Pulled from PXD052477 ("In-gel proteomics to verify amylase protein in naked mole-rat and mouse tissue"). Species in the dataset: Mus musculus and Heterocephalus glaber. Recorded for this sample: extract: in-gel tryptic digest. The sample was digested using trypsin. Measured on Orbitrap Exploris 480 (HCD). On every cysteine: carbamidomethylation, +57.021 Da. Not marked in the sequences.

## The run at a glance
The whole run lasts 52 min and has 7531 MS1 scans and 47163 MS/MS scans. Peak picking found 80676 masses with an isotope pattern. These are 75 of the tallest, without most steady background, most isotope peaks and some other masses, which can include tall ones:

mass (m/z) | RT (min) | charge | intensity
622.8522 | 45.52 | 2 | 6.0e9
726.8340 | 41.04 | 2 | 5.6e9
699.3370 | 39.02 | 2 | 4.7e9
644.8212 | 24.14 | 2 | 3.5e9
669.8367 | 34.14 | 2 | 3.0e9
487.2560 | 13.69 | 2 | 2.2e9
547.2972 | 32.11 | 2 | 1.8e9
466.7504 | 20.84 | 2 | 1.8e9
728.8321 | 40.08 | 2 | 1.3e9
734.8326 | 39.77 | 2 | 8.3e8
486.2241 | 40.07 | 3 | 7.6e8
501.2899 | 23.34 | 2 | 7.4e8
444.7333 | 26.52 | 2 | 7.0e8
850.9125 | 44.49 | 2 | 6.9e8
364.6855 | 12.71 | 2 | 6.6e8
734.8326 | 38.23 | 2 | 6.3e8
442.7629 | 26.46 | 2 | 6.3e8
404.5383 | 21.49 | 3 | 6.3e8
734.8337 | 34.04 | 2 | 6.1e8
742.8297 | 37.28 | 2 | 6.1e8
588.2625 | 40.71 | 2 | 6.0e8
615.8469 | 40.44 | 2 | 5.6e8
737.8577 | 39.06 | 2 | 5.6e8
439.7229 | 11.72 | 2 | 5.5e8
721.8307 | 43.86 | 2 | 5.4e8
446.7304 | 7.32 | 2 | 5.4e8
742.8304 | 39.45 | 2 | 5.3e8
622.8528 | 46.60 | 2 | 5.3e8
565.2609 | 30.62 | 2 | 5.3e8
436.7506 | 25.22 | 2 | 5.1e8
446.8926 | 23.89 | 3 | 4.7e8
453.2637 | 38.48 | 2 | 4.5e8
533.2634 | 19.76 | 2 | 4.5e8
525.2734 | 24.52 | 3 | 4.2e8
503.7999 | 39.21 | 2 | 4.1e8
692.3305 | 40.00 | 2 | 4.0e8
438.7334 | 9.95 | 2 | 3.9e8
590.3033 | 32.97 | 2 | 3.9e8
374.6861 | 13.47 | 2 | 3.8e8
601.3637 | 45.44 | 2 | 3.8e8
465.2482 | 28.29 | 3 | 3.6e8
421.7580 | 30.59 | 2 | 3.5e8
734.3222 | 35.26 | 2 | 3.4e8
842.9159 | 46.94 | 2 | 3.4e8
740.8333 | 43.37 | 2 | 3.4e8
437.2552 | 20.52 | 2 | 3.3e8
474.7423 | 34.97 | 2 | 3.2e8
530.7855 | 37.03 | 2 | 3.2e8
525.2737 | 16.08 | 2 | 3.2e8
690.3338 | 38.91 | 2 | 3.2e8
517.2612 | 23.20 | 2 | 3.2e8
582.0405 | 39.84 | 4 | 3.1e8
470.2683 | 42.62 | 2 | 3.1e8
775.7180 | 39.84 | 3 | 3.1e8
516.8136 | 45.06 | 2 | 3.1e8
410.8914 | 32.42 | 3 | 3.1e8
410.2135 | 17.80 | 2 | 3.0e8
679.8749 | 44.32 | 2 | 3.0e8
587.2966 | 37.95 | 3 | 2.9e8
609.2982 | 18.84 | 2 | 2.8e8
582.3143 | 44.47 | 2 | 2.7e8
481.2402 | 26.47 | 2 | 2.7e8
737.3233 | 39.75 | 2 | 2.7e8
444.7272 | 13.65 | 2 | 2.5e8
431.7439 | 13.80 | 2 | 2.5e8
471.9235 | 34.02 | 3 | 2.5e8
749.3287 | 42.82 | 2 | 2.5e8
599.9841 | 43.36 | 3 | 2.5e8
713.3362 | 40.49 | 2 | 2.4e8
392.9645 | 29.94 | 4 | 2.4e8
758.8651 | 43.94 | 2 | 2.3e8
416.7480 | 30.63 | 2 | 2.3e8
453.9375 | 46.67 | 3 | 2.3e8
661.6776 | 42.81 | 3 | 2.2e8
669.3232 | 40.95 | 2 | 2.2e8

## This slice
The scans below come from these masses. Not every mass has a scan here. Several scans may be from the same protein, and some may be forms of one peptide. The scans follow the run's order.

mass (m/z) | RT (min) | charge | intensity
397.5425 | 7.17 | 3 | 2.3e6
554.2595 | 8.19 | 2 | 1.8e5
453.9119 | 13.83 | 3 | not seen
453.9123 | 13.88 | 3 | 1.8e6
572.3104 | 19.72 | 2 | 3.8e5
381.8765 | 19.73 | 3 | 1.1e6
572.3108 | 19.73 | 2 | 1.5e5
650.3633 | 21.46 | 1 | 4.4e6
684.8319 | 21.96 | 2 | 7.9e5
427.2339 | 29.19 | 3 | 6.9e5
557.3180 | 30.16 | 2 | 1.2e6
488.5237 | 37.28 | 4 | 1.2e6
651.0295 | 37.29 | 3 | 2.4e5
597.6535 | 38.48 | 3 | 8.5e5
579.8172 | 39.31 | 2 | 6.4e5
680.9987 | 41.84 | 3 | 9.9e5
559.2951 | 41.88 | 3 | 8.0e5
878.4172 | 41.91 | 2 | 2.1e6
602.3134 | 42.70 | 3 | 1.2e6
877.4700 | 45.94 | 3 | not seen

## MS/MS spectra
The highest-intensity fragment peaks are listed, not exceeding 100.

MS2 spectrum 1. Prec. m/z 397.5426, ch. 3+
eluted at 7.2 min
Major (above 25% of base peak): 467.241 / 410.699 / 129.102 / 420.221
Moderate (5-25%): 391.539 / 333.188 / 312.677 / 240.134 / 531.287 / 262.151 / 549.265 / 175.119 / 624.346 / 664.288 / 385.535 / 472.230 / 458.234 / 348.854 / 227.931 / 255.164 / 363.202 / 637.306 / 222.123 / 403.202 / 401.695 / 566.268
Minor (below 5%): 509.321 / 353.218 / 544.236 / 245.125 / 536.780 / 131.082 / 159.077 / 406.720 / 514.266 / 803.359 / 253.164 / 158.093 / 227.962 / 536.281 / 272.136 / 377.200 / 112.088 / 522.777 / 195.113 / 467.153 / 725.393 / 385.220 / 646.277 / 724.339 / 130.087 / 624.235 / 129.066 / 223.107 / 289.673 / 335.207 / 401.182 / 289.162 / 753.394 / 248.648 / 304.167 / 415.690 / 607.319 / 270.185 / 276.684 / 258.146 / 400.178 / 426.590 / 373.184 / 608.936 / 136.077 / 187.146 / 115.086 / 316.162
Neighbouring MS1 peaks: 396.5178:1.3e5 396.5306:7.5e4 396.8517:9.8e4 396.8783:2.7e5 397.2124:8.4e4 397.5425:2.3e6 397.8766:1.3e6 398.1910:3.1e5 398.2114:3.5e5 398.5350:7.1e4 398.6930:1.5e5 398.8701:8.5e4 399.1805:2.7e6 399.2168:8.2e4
Fragment matches:
y1 +R 175.119
y2 +S 262.151
y3 +A 333.188
y4 +S 420.221
y5 +E 549.265
y6 +D 664.288
y7²⁺ +R 410.699
y8²⁺ +I 467.241
y9²⁺ +K 531.287
b2 +EK 258.146
y1-NH3 158.093
y2-NH3 245.125
y3-NH3 316.162
y6-H2O 646.277
y7-NH3 803.359
y7-H2O²⁺ 401.695
y8-H2O²⁺ 458.234
y9-NH3²⁺ 522.777
b2-H2O 240.134
b3-H2O 353.218
b4-H2O 509.321
b4-H2O²⁺ 255.164
b5-H2O 624.346
b5-H2O²⁺ 312.677
b6-H2O 753.394
b6-H2O²⁺ 377.200
p-H2O³⁺ 391.539
internal RD 272.136
internal IRD 385.220
internal IRDE 514.266
imm R-NH3 112.088
Candidate sequences:
#1 EKIRDESASR	near certain, 99%
Protein: Xylulose kinase (Xylb, A0AAX6NRD3, Heterocephalus glaber)
Another precursor seems to contribute: ASAYNNR [z=2] - b2 159.077, y2 289.162, y3 403.202, y4 566.268, y5 637.306, y6 724.339

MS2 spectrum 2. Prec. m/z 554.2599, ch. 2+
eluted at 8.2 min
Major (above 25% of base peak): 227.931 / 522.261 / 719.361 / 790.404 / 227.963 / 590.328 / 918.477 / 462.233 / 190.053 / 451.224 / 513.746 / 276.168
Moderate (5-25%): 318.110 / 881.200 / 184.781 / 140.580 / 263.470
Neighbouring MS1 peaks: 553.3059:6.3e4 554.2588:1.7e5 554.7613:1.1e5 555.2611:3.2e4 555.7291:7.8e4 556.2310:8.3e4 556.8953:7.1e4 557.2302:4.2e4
Fragment matches:
y2 +TR 276.168
y4 +GE 462.233
y5 +K 590.328
y6 +E 719.361
y7 +A 790.404
y8 +Q 918.477
b1 +[Acetyl]-M[Oxidation] 190.053
b2 +Q 318.110
y8-NH3²⁺ 451.224
p-CH4SO²⁺ 522.261
Candidate sequences:
#1 [Acetyl]-M[Oxidation]QAEKGETR	near certain, 99%
Protein: Aquaporin-9 (AQP9, A0A0P6JTC2, Heterocephalus glaber)

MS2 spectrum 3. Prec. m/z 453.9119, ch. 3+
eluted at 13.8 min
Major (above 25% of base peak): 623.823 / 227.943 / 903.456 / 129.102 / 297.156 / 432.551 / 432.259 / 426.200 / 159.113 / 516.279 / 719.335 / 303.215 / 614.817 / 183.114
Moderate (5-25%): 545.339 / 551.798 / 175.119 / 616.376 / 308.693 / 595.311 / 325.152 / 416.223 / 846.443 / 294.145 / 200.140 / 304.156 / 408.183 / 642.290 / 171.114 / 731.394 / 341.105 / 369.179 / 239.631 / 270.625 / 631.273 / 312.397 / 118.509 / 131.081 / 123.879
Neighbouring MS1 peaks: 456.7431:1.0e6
Fragment matches:
y1 +R 175.119
y2 +K 303.215
y3 +E 432.259
y4 +L 545.339
y5 +A 616.376
y5²⁺ 308.693
y6 +D 731.394
y7 +D 846.443
y8 +G 903.456
y9²⁺ +K 516.279
y10²⁺ +A 551.798
y11²⁺ +S 595.311
y12²⁺ +G 623.823
b2 +IG 171.114
y12-H2O²⁺ 614.817
internal AK 200.140
Candidate sequences:
#1 IGSAKGDDALEKR	near certain, 99%
Protein: Phosphoserine aminotransferase (PSAT1, A0A0P6JGB1, Heterocephalus glaber)

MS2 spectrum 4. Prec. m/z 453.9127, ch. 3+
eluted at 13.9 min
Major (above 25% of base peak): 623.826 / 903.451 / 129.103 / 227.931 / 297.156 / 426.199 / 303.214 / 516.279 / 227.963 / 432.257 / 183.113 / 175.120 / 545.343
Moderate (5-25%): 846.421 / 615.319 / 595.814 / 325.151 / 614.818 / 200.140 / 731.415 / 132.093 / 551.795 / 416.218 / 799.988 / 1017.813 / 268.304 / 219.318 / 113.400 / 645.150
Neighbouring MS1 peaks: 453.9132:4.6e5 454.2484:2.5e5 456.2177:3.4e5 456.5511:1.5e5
Same precursor as scan 3 and at about the same time. Shared peaks include scan 3's y1, y2, y3, y4, y8, y9²⁺, y10²⁺ and y12²⁺.
Fragment matches:
y1 +R 175.120
y2 +K 303.214
y3 +E 432.257
y4 +L 545.343
y6 +DA 731.415
y7 +D 846.421
y8 +G 903.451
y9²⁺ +K 516.279
y10²⁺ +A 551.795
y12²⁺ +GS 623.826
y12³⁺ 416.218
y12-H2O²⁺ 614.818
y12-NH3²⁺ 615.319
internal AK 200.140
Candidate sequences:
#1 IGSAKGDDALEKR	near certain, 99%
Protein: Phosphoserine aminotransferase (PSAT1, A0A0P6JGB1, Heterocephalus glaber)

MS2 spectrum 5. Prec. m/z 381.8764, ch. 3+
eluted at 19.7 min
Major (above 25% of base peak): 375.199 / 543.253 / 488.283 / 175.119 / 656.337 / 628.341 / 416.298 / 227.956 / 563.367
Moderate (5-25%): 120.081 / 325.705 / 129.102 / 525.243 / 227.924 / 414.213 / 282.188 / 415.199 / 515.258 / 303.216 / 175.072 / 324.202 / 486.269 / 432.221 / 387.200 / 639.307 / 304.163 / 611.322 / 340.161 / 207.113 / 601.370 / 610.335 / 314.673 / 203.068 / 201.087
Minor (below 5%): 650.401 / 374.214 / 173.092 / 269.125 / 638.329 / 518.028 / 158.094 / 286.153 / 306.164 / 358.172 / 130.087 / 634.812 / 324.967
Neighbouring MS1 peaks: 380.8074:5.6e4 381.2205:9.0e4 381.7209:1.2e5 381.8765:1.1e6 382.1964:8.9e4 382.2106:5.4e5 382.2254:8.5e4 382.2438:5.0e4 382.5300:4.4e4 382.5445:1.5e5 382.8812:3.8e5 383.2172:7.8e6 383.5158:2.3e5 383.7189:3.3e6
Fragment matches:
y1 +R 175.119
y2 +E 304.163
y3 +A 375.199
y4 +I 488.283
y5 +L 601.370
b2 +ER 286.153
b3 +E 415.199
b4 +Q 543.253
b5 +L 656.337
y1-NH3 158.094
y3-NH3 358.172
b2-NH3 269.125
b4-H2O 525.243
b5-H2O 638.329
b5-NH3 639.307
a3 387.200
a4 515.258
a5 628.341
internal AE-CO 173.092
internal AE 201.087
internal REQ 414.213
Candidate sequences:
#1 EREQLIAER	near certain, 99%
Protein: Large ribosomal subunit protein mL64 (Gadd45gip1, A0AAX6QGB2, Heterocephalus glaber)

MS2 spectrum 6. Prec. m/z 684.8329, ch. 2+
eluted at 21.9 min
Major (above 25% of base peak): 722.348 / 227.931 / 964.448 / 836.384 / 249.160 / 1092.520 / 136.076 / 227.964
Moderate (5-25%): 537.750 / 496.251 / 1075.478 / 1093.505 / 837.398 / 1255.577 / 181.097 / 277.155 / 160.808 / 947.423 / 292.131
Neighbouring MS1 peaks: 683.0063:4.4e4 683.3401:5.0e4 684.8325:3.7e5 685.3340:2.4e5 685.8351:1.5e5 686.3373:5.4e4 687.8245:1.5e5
Fragment matches:
y4 496.251
y6 +PE 722.348
y7 +N 836.384
y8 +Q 964.448
y10 +YQ 1255.577
b2 +IY 277.155
y8-NH3 947.423
y9-NH3 1075.478
y9-H2O²⁺ 537.750
a2 249.160
internal YQ 292.131
imm Y 136.076
Candidate sequences:
#1 IYQQNPEAYSR	near certain, 99%
Protein: Xylulose kinase (Xylb, A0AAX6NRD3, Heterocephalus glaber)

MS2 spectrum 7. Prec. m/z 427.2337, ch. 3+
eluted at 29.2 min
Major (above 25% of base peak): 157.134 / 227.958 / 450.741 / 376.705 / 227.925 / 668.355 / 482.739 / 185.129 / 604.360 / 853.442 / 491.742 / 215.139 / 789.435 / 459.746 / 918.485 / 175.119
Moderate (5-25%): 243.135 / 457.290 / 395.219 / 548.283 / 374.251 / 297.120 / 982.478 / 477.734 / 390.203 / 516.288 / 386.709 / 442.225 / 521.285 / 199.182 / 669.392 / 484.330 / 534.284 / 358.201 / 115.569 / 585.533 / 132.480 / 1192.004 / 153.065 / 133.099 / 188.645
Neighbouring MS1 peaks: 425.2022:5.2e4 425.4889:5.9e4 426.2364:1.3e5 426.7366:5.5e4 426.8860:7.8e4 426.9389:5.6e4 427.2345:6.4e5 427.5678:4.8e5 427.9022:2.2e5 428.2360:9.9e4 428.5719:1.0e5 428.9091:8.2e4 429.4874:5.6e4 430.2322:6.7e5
Fragment matches:
y1 +R 175.119
y3 +AK 374.251
y4 +M[Oxidation] 521.285
y5 +F 668.355
y7 +GQ 853.442
y8 +E 982.478
y8²⁺ 491.742
y9²⁺ +I 548.283
b2 +AL 185.129
y4-CH4SO 457.290
y5-CH4SO 604.360
y7-CH4SO 789.435
y8-CH4SO 918.485
y8-CH4SO²⁺ 459.746
y8-H2O²⁺ 482.739
y9-CH4SO²⁺ 516.288
a2 157.134
Candidate sequences:
#1 ALIEGQFM[Oxidation]AKR	near certain, 99%
Protein: Xylulose kinase (Xylb, A0AAX6NRD3, Heterocephalus glaber)

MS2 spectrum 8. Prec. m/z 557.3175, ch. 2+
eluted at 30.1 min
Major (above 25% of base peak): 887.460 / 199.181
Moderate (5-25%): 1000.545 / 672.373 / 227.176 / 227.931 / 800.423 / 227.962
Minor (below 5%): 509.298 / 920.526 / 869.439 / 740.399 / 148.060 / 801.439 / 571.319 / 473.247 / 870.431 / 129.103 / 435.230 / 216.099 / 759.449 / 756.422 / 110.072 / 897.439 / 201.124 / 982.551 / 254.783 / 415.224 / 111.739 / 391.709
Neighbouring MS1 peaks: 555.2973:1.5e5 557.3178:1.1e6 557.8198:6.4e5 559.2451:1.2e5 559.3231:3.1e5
Fragment matches:
y1 +E 148.060
y4 +GPL 415.224
y5 +R 571.319
y6 +T 672.373
y7 +Q 800.423
y8 +S 887.460
y9 +L 1000.545
b2 +IL 227.176
b7 756.422
y7-H2O²⁺ 391.709
y8-H2O 869.439
y8-NH3 870.431
y8-H2O²⁺ 435.230
y9-H2O 982.551
a2 199.181
internal LS 201.124
internal SQ 216.099
internal SQTR 473.247
Candidate sequences:
#1 ILSQTRGPLE	near certain, 99%
Protein: Xylulose kinase (Xylb, A0AAX6NRD3, Heterocephalus glaber)

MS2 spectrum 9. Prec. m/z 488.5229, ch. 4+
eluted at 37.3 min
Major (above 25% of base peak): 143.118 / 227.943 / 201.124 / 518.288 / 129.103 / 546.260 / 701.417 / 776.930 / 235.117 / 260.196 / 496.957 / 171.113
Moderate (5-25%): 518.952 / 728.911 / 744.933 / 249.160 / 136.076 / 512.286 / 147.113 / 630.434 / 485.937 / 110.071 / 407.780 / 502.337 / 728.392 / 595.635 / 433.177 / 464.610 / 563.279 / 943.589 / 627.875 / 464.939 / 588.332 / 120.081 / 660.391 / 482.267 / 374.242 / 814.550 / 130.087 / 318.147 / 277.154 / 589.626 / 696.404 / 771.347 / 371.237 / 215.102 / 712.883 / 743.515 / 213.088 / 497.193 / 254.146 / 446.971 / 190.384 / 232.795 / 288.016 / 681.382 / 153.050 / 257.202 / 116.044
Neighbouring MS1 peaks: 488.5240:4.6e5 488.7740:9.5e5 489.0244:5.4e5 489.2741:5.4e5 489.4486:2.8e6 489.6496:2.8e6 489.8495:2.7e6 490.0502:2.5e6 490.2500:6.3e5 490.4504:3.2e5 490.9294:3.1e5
Fragment matches:
y1 +K 147.113
y3 +LN 374.242
y4 +K 502.337
y5 +K 630.434
y6 +L 743.515
y7 +A 814.550
y7²⁺ 407.780
y8 +E 943.589
y12²⁺ 728.392
y12³⁺ 485.937
y13²⁺ +P 776.930
y13³⁺ 518.288
b2 +AV 171.113
y1-H2O 129.103
y1-NH3 130.087
y12-CH4SO²⁺ 696.404
y13-CH4SO²⁺ 744.933
a2 143.118
imm H 110.071
Candidate sequences:
#1 AVDIPHM[Oxidation]DIEALKKLNK	near certain, 99%
Protein: Large ribosomal subunit protein uL1 (Rpl10a, P53026, Mus musculus)

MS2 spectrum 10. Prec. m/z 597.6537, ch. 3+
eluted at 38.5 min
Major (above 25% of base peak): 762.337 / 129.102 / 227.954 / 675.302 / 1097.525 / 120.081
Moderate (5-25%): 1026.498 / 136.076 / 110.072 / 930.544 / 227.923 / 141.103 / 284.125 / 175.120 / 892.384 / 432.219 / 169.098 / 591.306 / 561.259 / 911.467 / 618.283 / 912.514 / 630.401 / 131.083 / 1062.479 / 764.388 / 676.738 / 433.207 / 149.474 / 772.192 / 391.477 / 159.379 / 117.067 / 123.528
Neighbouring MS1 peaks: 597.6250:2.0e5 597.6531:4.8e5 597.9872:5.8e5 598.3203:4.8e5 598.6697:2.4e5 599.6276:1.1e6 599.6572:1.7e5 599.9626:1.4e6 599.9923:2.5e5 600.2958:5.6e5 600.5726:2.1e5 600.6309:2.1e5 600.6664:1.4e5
Fragment matches:
y1 +R 175.120
y4 +EGA 432.219
y5 +E 561.259
y6 +G 618.283
y7 +G 675.302
y8 +S 762.337
y12 1062.479
b6 630.401
b10 930.544
b3-H2O²⁺ 120.081
b10-H2O 912.514
b17-H2O²⁺ 764.388
Candidate sequences:
#1 AKGILFVGSGVSGGEEGAR	near certain, 98%
Protein: 6-phosphogluconate dehydrogenase, decarboxylating (Pgd, Q9DCD0, Mus musculus)

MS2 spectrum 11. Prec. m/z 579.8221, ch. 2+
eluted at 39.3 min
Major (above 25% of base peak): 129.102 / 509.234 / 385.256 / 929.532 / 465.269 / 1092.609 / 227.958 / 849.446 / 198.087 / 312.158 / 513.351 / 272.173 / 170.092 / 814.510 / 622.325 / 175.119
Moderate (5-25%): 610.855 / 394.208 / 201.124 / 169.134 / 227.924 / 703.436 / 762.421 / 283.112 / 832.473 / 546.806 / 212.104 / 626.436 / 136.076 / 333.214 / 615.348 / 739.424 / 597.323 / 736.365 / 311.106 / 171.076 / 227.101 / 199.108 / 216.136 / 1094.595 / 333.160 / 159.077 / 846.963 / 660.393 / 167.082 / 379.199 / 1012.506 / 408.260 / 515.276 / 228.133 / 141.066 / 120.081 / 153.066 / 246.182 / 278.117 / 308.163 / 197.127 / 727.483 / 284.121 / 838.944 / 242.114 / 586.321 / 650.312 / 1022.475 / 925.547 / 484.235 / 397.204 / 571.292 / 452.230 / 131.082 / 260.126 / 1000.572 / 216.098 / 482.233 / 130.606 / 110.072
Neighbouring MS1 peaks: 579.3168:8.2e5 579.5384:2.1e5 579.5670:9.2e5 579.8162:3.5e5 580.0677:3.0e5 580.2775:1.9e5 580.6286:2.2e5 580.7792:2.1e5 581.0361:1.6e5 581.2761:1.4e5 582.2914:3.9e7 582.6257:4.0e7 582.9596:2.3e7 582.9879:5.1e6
Fragment matches:
y2 +KV 246.182
y3 +S 333.214
y7 703.436
y8 +E 832.473
y9 +P 929.532
y9²⁺ 465.269
y10 +A 1000.572
b2 +AS 159.077
b2-H2O 141.066
b3-H2O 212.104
a2 131.082
Candidate sequences:
#1 ASAPESGLLSKV	very likely, 90%
Protein: Isochorismatase domain-containing protein 1 (Isoc1, Q91V64, Mus musculus)

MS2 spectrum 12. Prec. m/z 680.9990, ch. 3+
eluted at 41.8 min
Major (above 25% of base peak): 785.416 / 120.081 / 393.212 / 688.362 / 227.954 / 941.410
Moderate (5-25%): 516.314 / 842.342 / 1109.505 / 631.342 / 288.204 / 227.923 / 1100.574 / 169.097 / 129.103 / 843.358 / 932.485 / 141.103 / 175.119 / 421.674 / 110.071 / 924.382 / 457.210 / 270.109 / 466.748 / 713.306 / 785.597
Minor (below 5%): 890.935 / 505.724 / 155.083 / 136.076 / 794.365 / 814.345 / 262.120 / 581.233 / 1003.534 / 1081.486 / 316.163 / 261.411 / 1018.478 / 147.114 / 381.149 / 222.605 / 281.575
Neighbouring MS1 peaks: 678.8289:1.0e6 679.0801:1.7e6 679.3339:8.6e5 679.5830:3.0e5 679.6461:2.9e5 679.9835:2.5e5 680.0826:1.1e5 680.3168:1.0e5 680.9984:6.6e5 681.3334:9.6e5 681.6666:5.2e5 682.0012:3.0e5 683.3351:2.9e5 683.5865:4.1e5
Fragment matches:
y1 +R 175.119
y2 +I 288.204
y4 +VE 516.314
y5 +D 631.342
y6 +G 688.362
y7 +P 785.416
y7²⁺ 393.212
y8 +F 932.485
y8²⁺ 466.748
y9 +A 1003.534
y10 +P 1100.574
b2 +FN 262.120
b6 713.306
b7 +E 842.342
b7²⁺ 421.674
b8 +V 941.410
b10 +PA 1109.505
b8-NH3 924.382
a7 814.345
internal PA-CO 141.103
internal PG 155.083
internal PA 169.097
internal PGD 270.109
internal PAF 316.163
internal ENH 381.149
imm H 110.071
imm F 120.081
Candidate sequences:
#1 FNAENHEVPAFPGDVEIR	near certain, 99%
Protein: Xylulose kinase (Xylb, A0AAX6NRD3, Heterocephalus glaber)

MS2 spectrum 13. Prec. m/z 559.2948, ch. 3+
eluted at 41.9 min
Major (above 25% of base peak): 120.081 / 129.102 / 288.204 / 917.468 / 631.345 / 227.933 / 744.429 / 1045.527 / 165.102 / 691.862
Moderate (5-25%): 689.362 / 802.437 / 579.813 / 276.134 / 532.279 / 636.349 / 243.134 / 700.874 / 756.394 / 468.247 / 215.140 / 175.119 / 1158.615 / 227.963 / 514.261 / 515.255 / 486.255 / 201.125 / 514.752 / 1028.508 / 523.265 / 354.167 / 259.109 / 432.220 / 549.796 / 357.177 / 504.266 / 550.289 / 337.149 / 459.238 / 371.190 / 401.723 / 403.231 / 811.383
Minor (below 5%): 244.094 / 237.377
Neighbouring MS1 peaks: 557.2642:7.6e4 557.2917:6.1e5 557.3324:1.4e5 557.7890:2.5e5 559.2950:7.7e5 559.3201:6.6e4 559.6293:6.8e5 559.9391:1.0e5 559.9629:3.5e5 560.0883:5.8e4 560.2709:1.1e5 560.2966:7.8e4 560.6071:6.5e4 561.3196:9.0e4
Fragment matches:
y1 +R 175.119
y3 +QE 432.220
y5 +EK 689.362
y6 +L 802.437
y6²⁺ 401.723
y7 +D 917.468
y7²⁺ 459.238
y8 +Q 1045.527
y8²⁺ 523.265
y9 +L 1158.615
y9²⁺ 579.813
y10²⁺ +L 636.349
y11²⁺ +E 700.874
b2 +FQ 276.134
b5 +ELL 631.345
y8-NH3 1028.508
y8-H2O²⁺ 514.261
y8-NH3²⁺ 514.752
y11-H2O²⁺ 691.862
y12-NH3²⁺ 756.394
b2-NH3 259.109
internal EL-CO 215.140
internal EL 243.134
internal QD 244.094
internal LQD 357.177
internal QEL 371.190
internal DLEK 486.255
imm F 120.081
y8-NH3²⁺ isotope 515.255
Candidate sequences:
#1 FQELLQDLEKQER	near certain, 99%
Protein: Large ribosomal subunit protein mL64 (Gadd45gip1, A0AAX6QGB2, Heterocephalus glaber)

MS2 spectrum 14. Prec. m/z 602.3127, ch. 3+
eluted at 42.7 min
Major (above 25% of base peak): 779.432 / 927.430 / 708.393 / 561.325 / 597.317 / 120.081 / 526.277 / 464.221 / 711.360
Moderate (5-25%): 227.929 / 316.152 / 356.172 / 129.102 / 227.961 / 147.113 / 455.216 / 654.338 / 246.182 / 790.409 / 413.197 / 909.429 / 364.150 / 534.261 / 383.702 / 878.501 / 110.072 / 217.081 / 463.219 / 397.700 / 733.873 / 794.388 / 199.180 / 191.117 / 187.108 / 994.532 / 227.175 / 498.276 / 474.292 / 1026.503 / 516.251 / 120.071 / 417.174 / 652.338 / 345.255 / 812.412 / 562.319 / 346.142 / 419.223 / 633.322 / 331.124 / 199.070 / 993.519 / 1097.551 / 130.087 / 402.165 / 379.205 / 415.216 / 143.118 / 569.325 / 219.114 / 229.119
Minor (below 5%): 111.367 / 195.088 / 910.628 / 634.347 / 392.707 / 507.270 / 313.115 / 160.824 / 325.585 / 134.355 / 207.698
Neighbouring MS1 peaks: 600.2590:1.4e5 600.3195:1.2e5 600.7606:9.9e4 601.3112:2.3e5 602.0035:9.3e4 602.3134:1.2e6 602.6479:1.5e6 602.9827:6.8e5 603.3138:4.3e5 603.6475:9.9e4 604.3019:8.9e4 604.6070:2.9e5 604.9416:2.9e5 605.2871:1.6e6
Fragment matches:
y1 +K 147.113
y2 +V 246.182
y3 +V 345.255
y4 +E 474.292
y5 +S 561.325
y6 +F 708.393
y7 +A 779.432
y8 +V 878.501
y9 +D 993.519
b2 +AF 219.114
b3 +H 356.172
b4 +G 413.197
b5 +L 526.277
b6 +A 597.317
b7 +G 654.338
b8 +G 711.360
b9 +T 812.412
b10 +D 927.430
b10²⁺ 464.221
b11 +V 1026.503
b12 +A 1097.551
y1-H2O 129.102
y1-NH3 130.087
b9-H2O 794.388
b9-H2O²⁺ 397.700
b10-H2O 909.429
b10-H2O²⁺ 455.216
a2 191.117
a6 569.325
internal HG 195.088
internal TD-H2O 199.070
internal TD 217.081
internal EV 229.119
internal TDV 316.152
internal GGTD 331.124
internal FSE-H2O 346.142
internal FSE 364.150
internal FSEV 463.219
imm H 110.072
imm F 120.081
Candidate sequences:
#1 AFHGLAGGTDVAFSEVVK	near certain, 99%
Protein: Xylulose kinase (Xylb, A0AAX6NRD3, Heterocephalus glaber)

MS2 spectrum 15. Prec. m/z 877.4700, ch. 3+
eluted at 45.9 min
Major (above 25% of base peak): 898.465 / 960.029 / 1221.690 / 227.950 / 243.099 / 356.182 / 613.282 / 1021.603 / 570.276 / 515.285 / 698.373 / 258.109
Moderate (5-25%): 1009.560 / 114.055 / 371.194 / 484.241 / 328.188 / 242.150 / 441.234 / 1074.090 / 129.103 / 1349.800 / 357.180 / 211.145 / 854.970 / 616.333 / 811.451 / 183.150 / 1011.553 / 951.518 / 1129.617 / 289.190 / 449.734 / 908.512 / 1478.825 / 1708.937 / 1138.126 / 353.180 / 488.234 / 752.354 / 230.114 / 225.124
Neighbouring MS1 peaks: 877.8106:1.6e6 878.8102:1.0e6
Fragment matches:
y3 +AAK 289.190
y5 +PE 515.285
y6 +T 616.333
y9 +PGQ 898.465
y9²⁺ 449.734
y10 +L 1011.553
y12 +PL 1221.690
y13 +K 1349.800
y14 +E 1478.825
y16 +TE 1708.937
y16²⁺ 854.970
y18²⁺ +PI 960.029
y19²⁺ +V 1009.560
y20²⁺ +E 1074.090
y21²⁺ +Q 1138.126
b1 +[Acetyl]-A 114.055
b2 +E 243.099
b3 +L 356.182
b4 +Q 484.241
b5 +E 613.282
y1-H2O 129.103
y18-NH3²⁺ 951.518
y21-NH3²⁺ 1129.617
a3 328.188
internal PI-CO 183.150
internal PI 211.145
internal QT 230.114
internal LQ 242.150
internal QE 258.109
internal ELQ-H2O 353.180
internal QEV 357.180
internal ELQ 371.194
internal PITE 441.234
internal TEEK 488.234
internal PITEE 570.276
internal PITEEK 698.373
Candidate sequences:
#1 [Acetyl]-AELQEVPITEEKPLLPGQTPEAAK	near certain, 99%
Protein: Protein NDRG2 (GW7_08519, G5BFW4, Heterocephalus glaber)

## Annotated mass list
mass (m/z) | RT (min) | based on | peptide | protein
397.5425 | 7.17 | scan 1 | EKIRDESASR | Xylb
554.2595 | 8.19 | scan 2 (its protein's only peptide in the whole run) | [Acetyl]-M[Oxidation]QAEKGETR | AQP9 (rests on one peptide)
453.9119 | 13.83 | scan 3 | IGSAKGDDALEKR | PSAT1
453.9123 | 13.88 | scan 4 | IGSAKGDDALEKR | PSAT1
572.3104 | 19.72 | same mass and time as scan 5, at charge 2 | EREQLIAER | Gadd45gip1
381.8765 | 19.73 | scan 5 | EREQLIAER | Gadd45gip1
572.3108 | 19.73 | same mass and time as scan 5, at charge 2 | EREQLIAER | Gadd45gip1
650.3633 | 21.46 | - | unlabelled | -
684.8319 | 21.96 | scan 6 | IYQQNPEAYSR | Xylb
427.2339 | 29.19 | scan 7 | ALIEGQFM[Oxidation]AKR | Xylb
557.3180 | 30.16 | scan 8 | ILSQTRGPLE | Xylb
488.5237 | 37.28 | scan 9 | AVDIPHM[Oxidation]DIEALKKLNK | Rpl10a
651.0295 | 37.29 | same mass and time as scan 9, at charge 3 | AVDIPHM[Oxidation]DIEALKKLNK | Rpl10a
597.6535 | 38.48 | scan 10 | AKGILFVGSGVSGGEEGAR | Pgd
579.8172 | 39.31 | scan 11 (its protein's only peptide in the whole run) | ASAPESGLLSKV | Isoc1 (rests on one peptide)
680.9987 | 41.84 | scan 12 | FNAENHEVPAFPGDVEIR | Xylb
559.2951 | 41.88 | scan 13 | FQELLQDLEKQER | Gadd45gip1
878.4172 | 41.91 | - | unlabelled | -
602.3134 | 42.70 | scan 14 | AFHGLAGGTDVAFSEVVK | Xylb
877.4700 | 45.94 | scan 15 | [Acetyl]-AELQEVPITEEKPLLPGQTPEAAK | Protein NDRG2 (G5BFW4)

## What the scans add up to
- Scans 1, 6, 7, 8, 12 and 14: 6 peptides of Xylulose kinase (Xylb, A0AAX6NRD3, Heterocephalus glaber). These scans cover residues 179-189, 348-357, 396-424, 481-498 and 531-540 of its 540 residues.
- Scans 5 and 13: 2 peptides of Large ribosomal subunit protein mL64 (Gadd45gip1, A0AAX6QGB2, Heterocephalus glaber). These scans cover residues 116-124 and 175-187 of its 229 residues.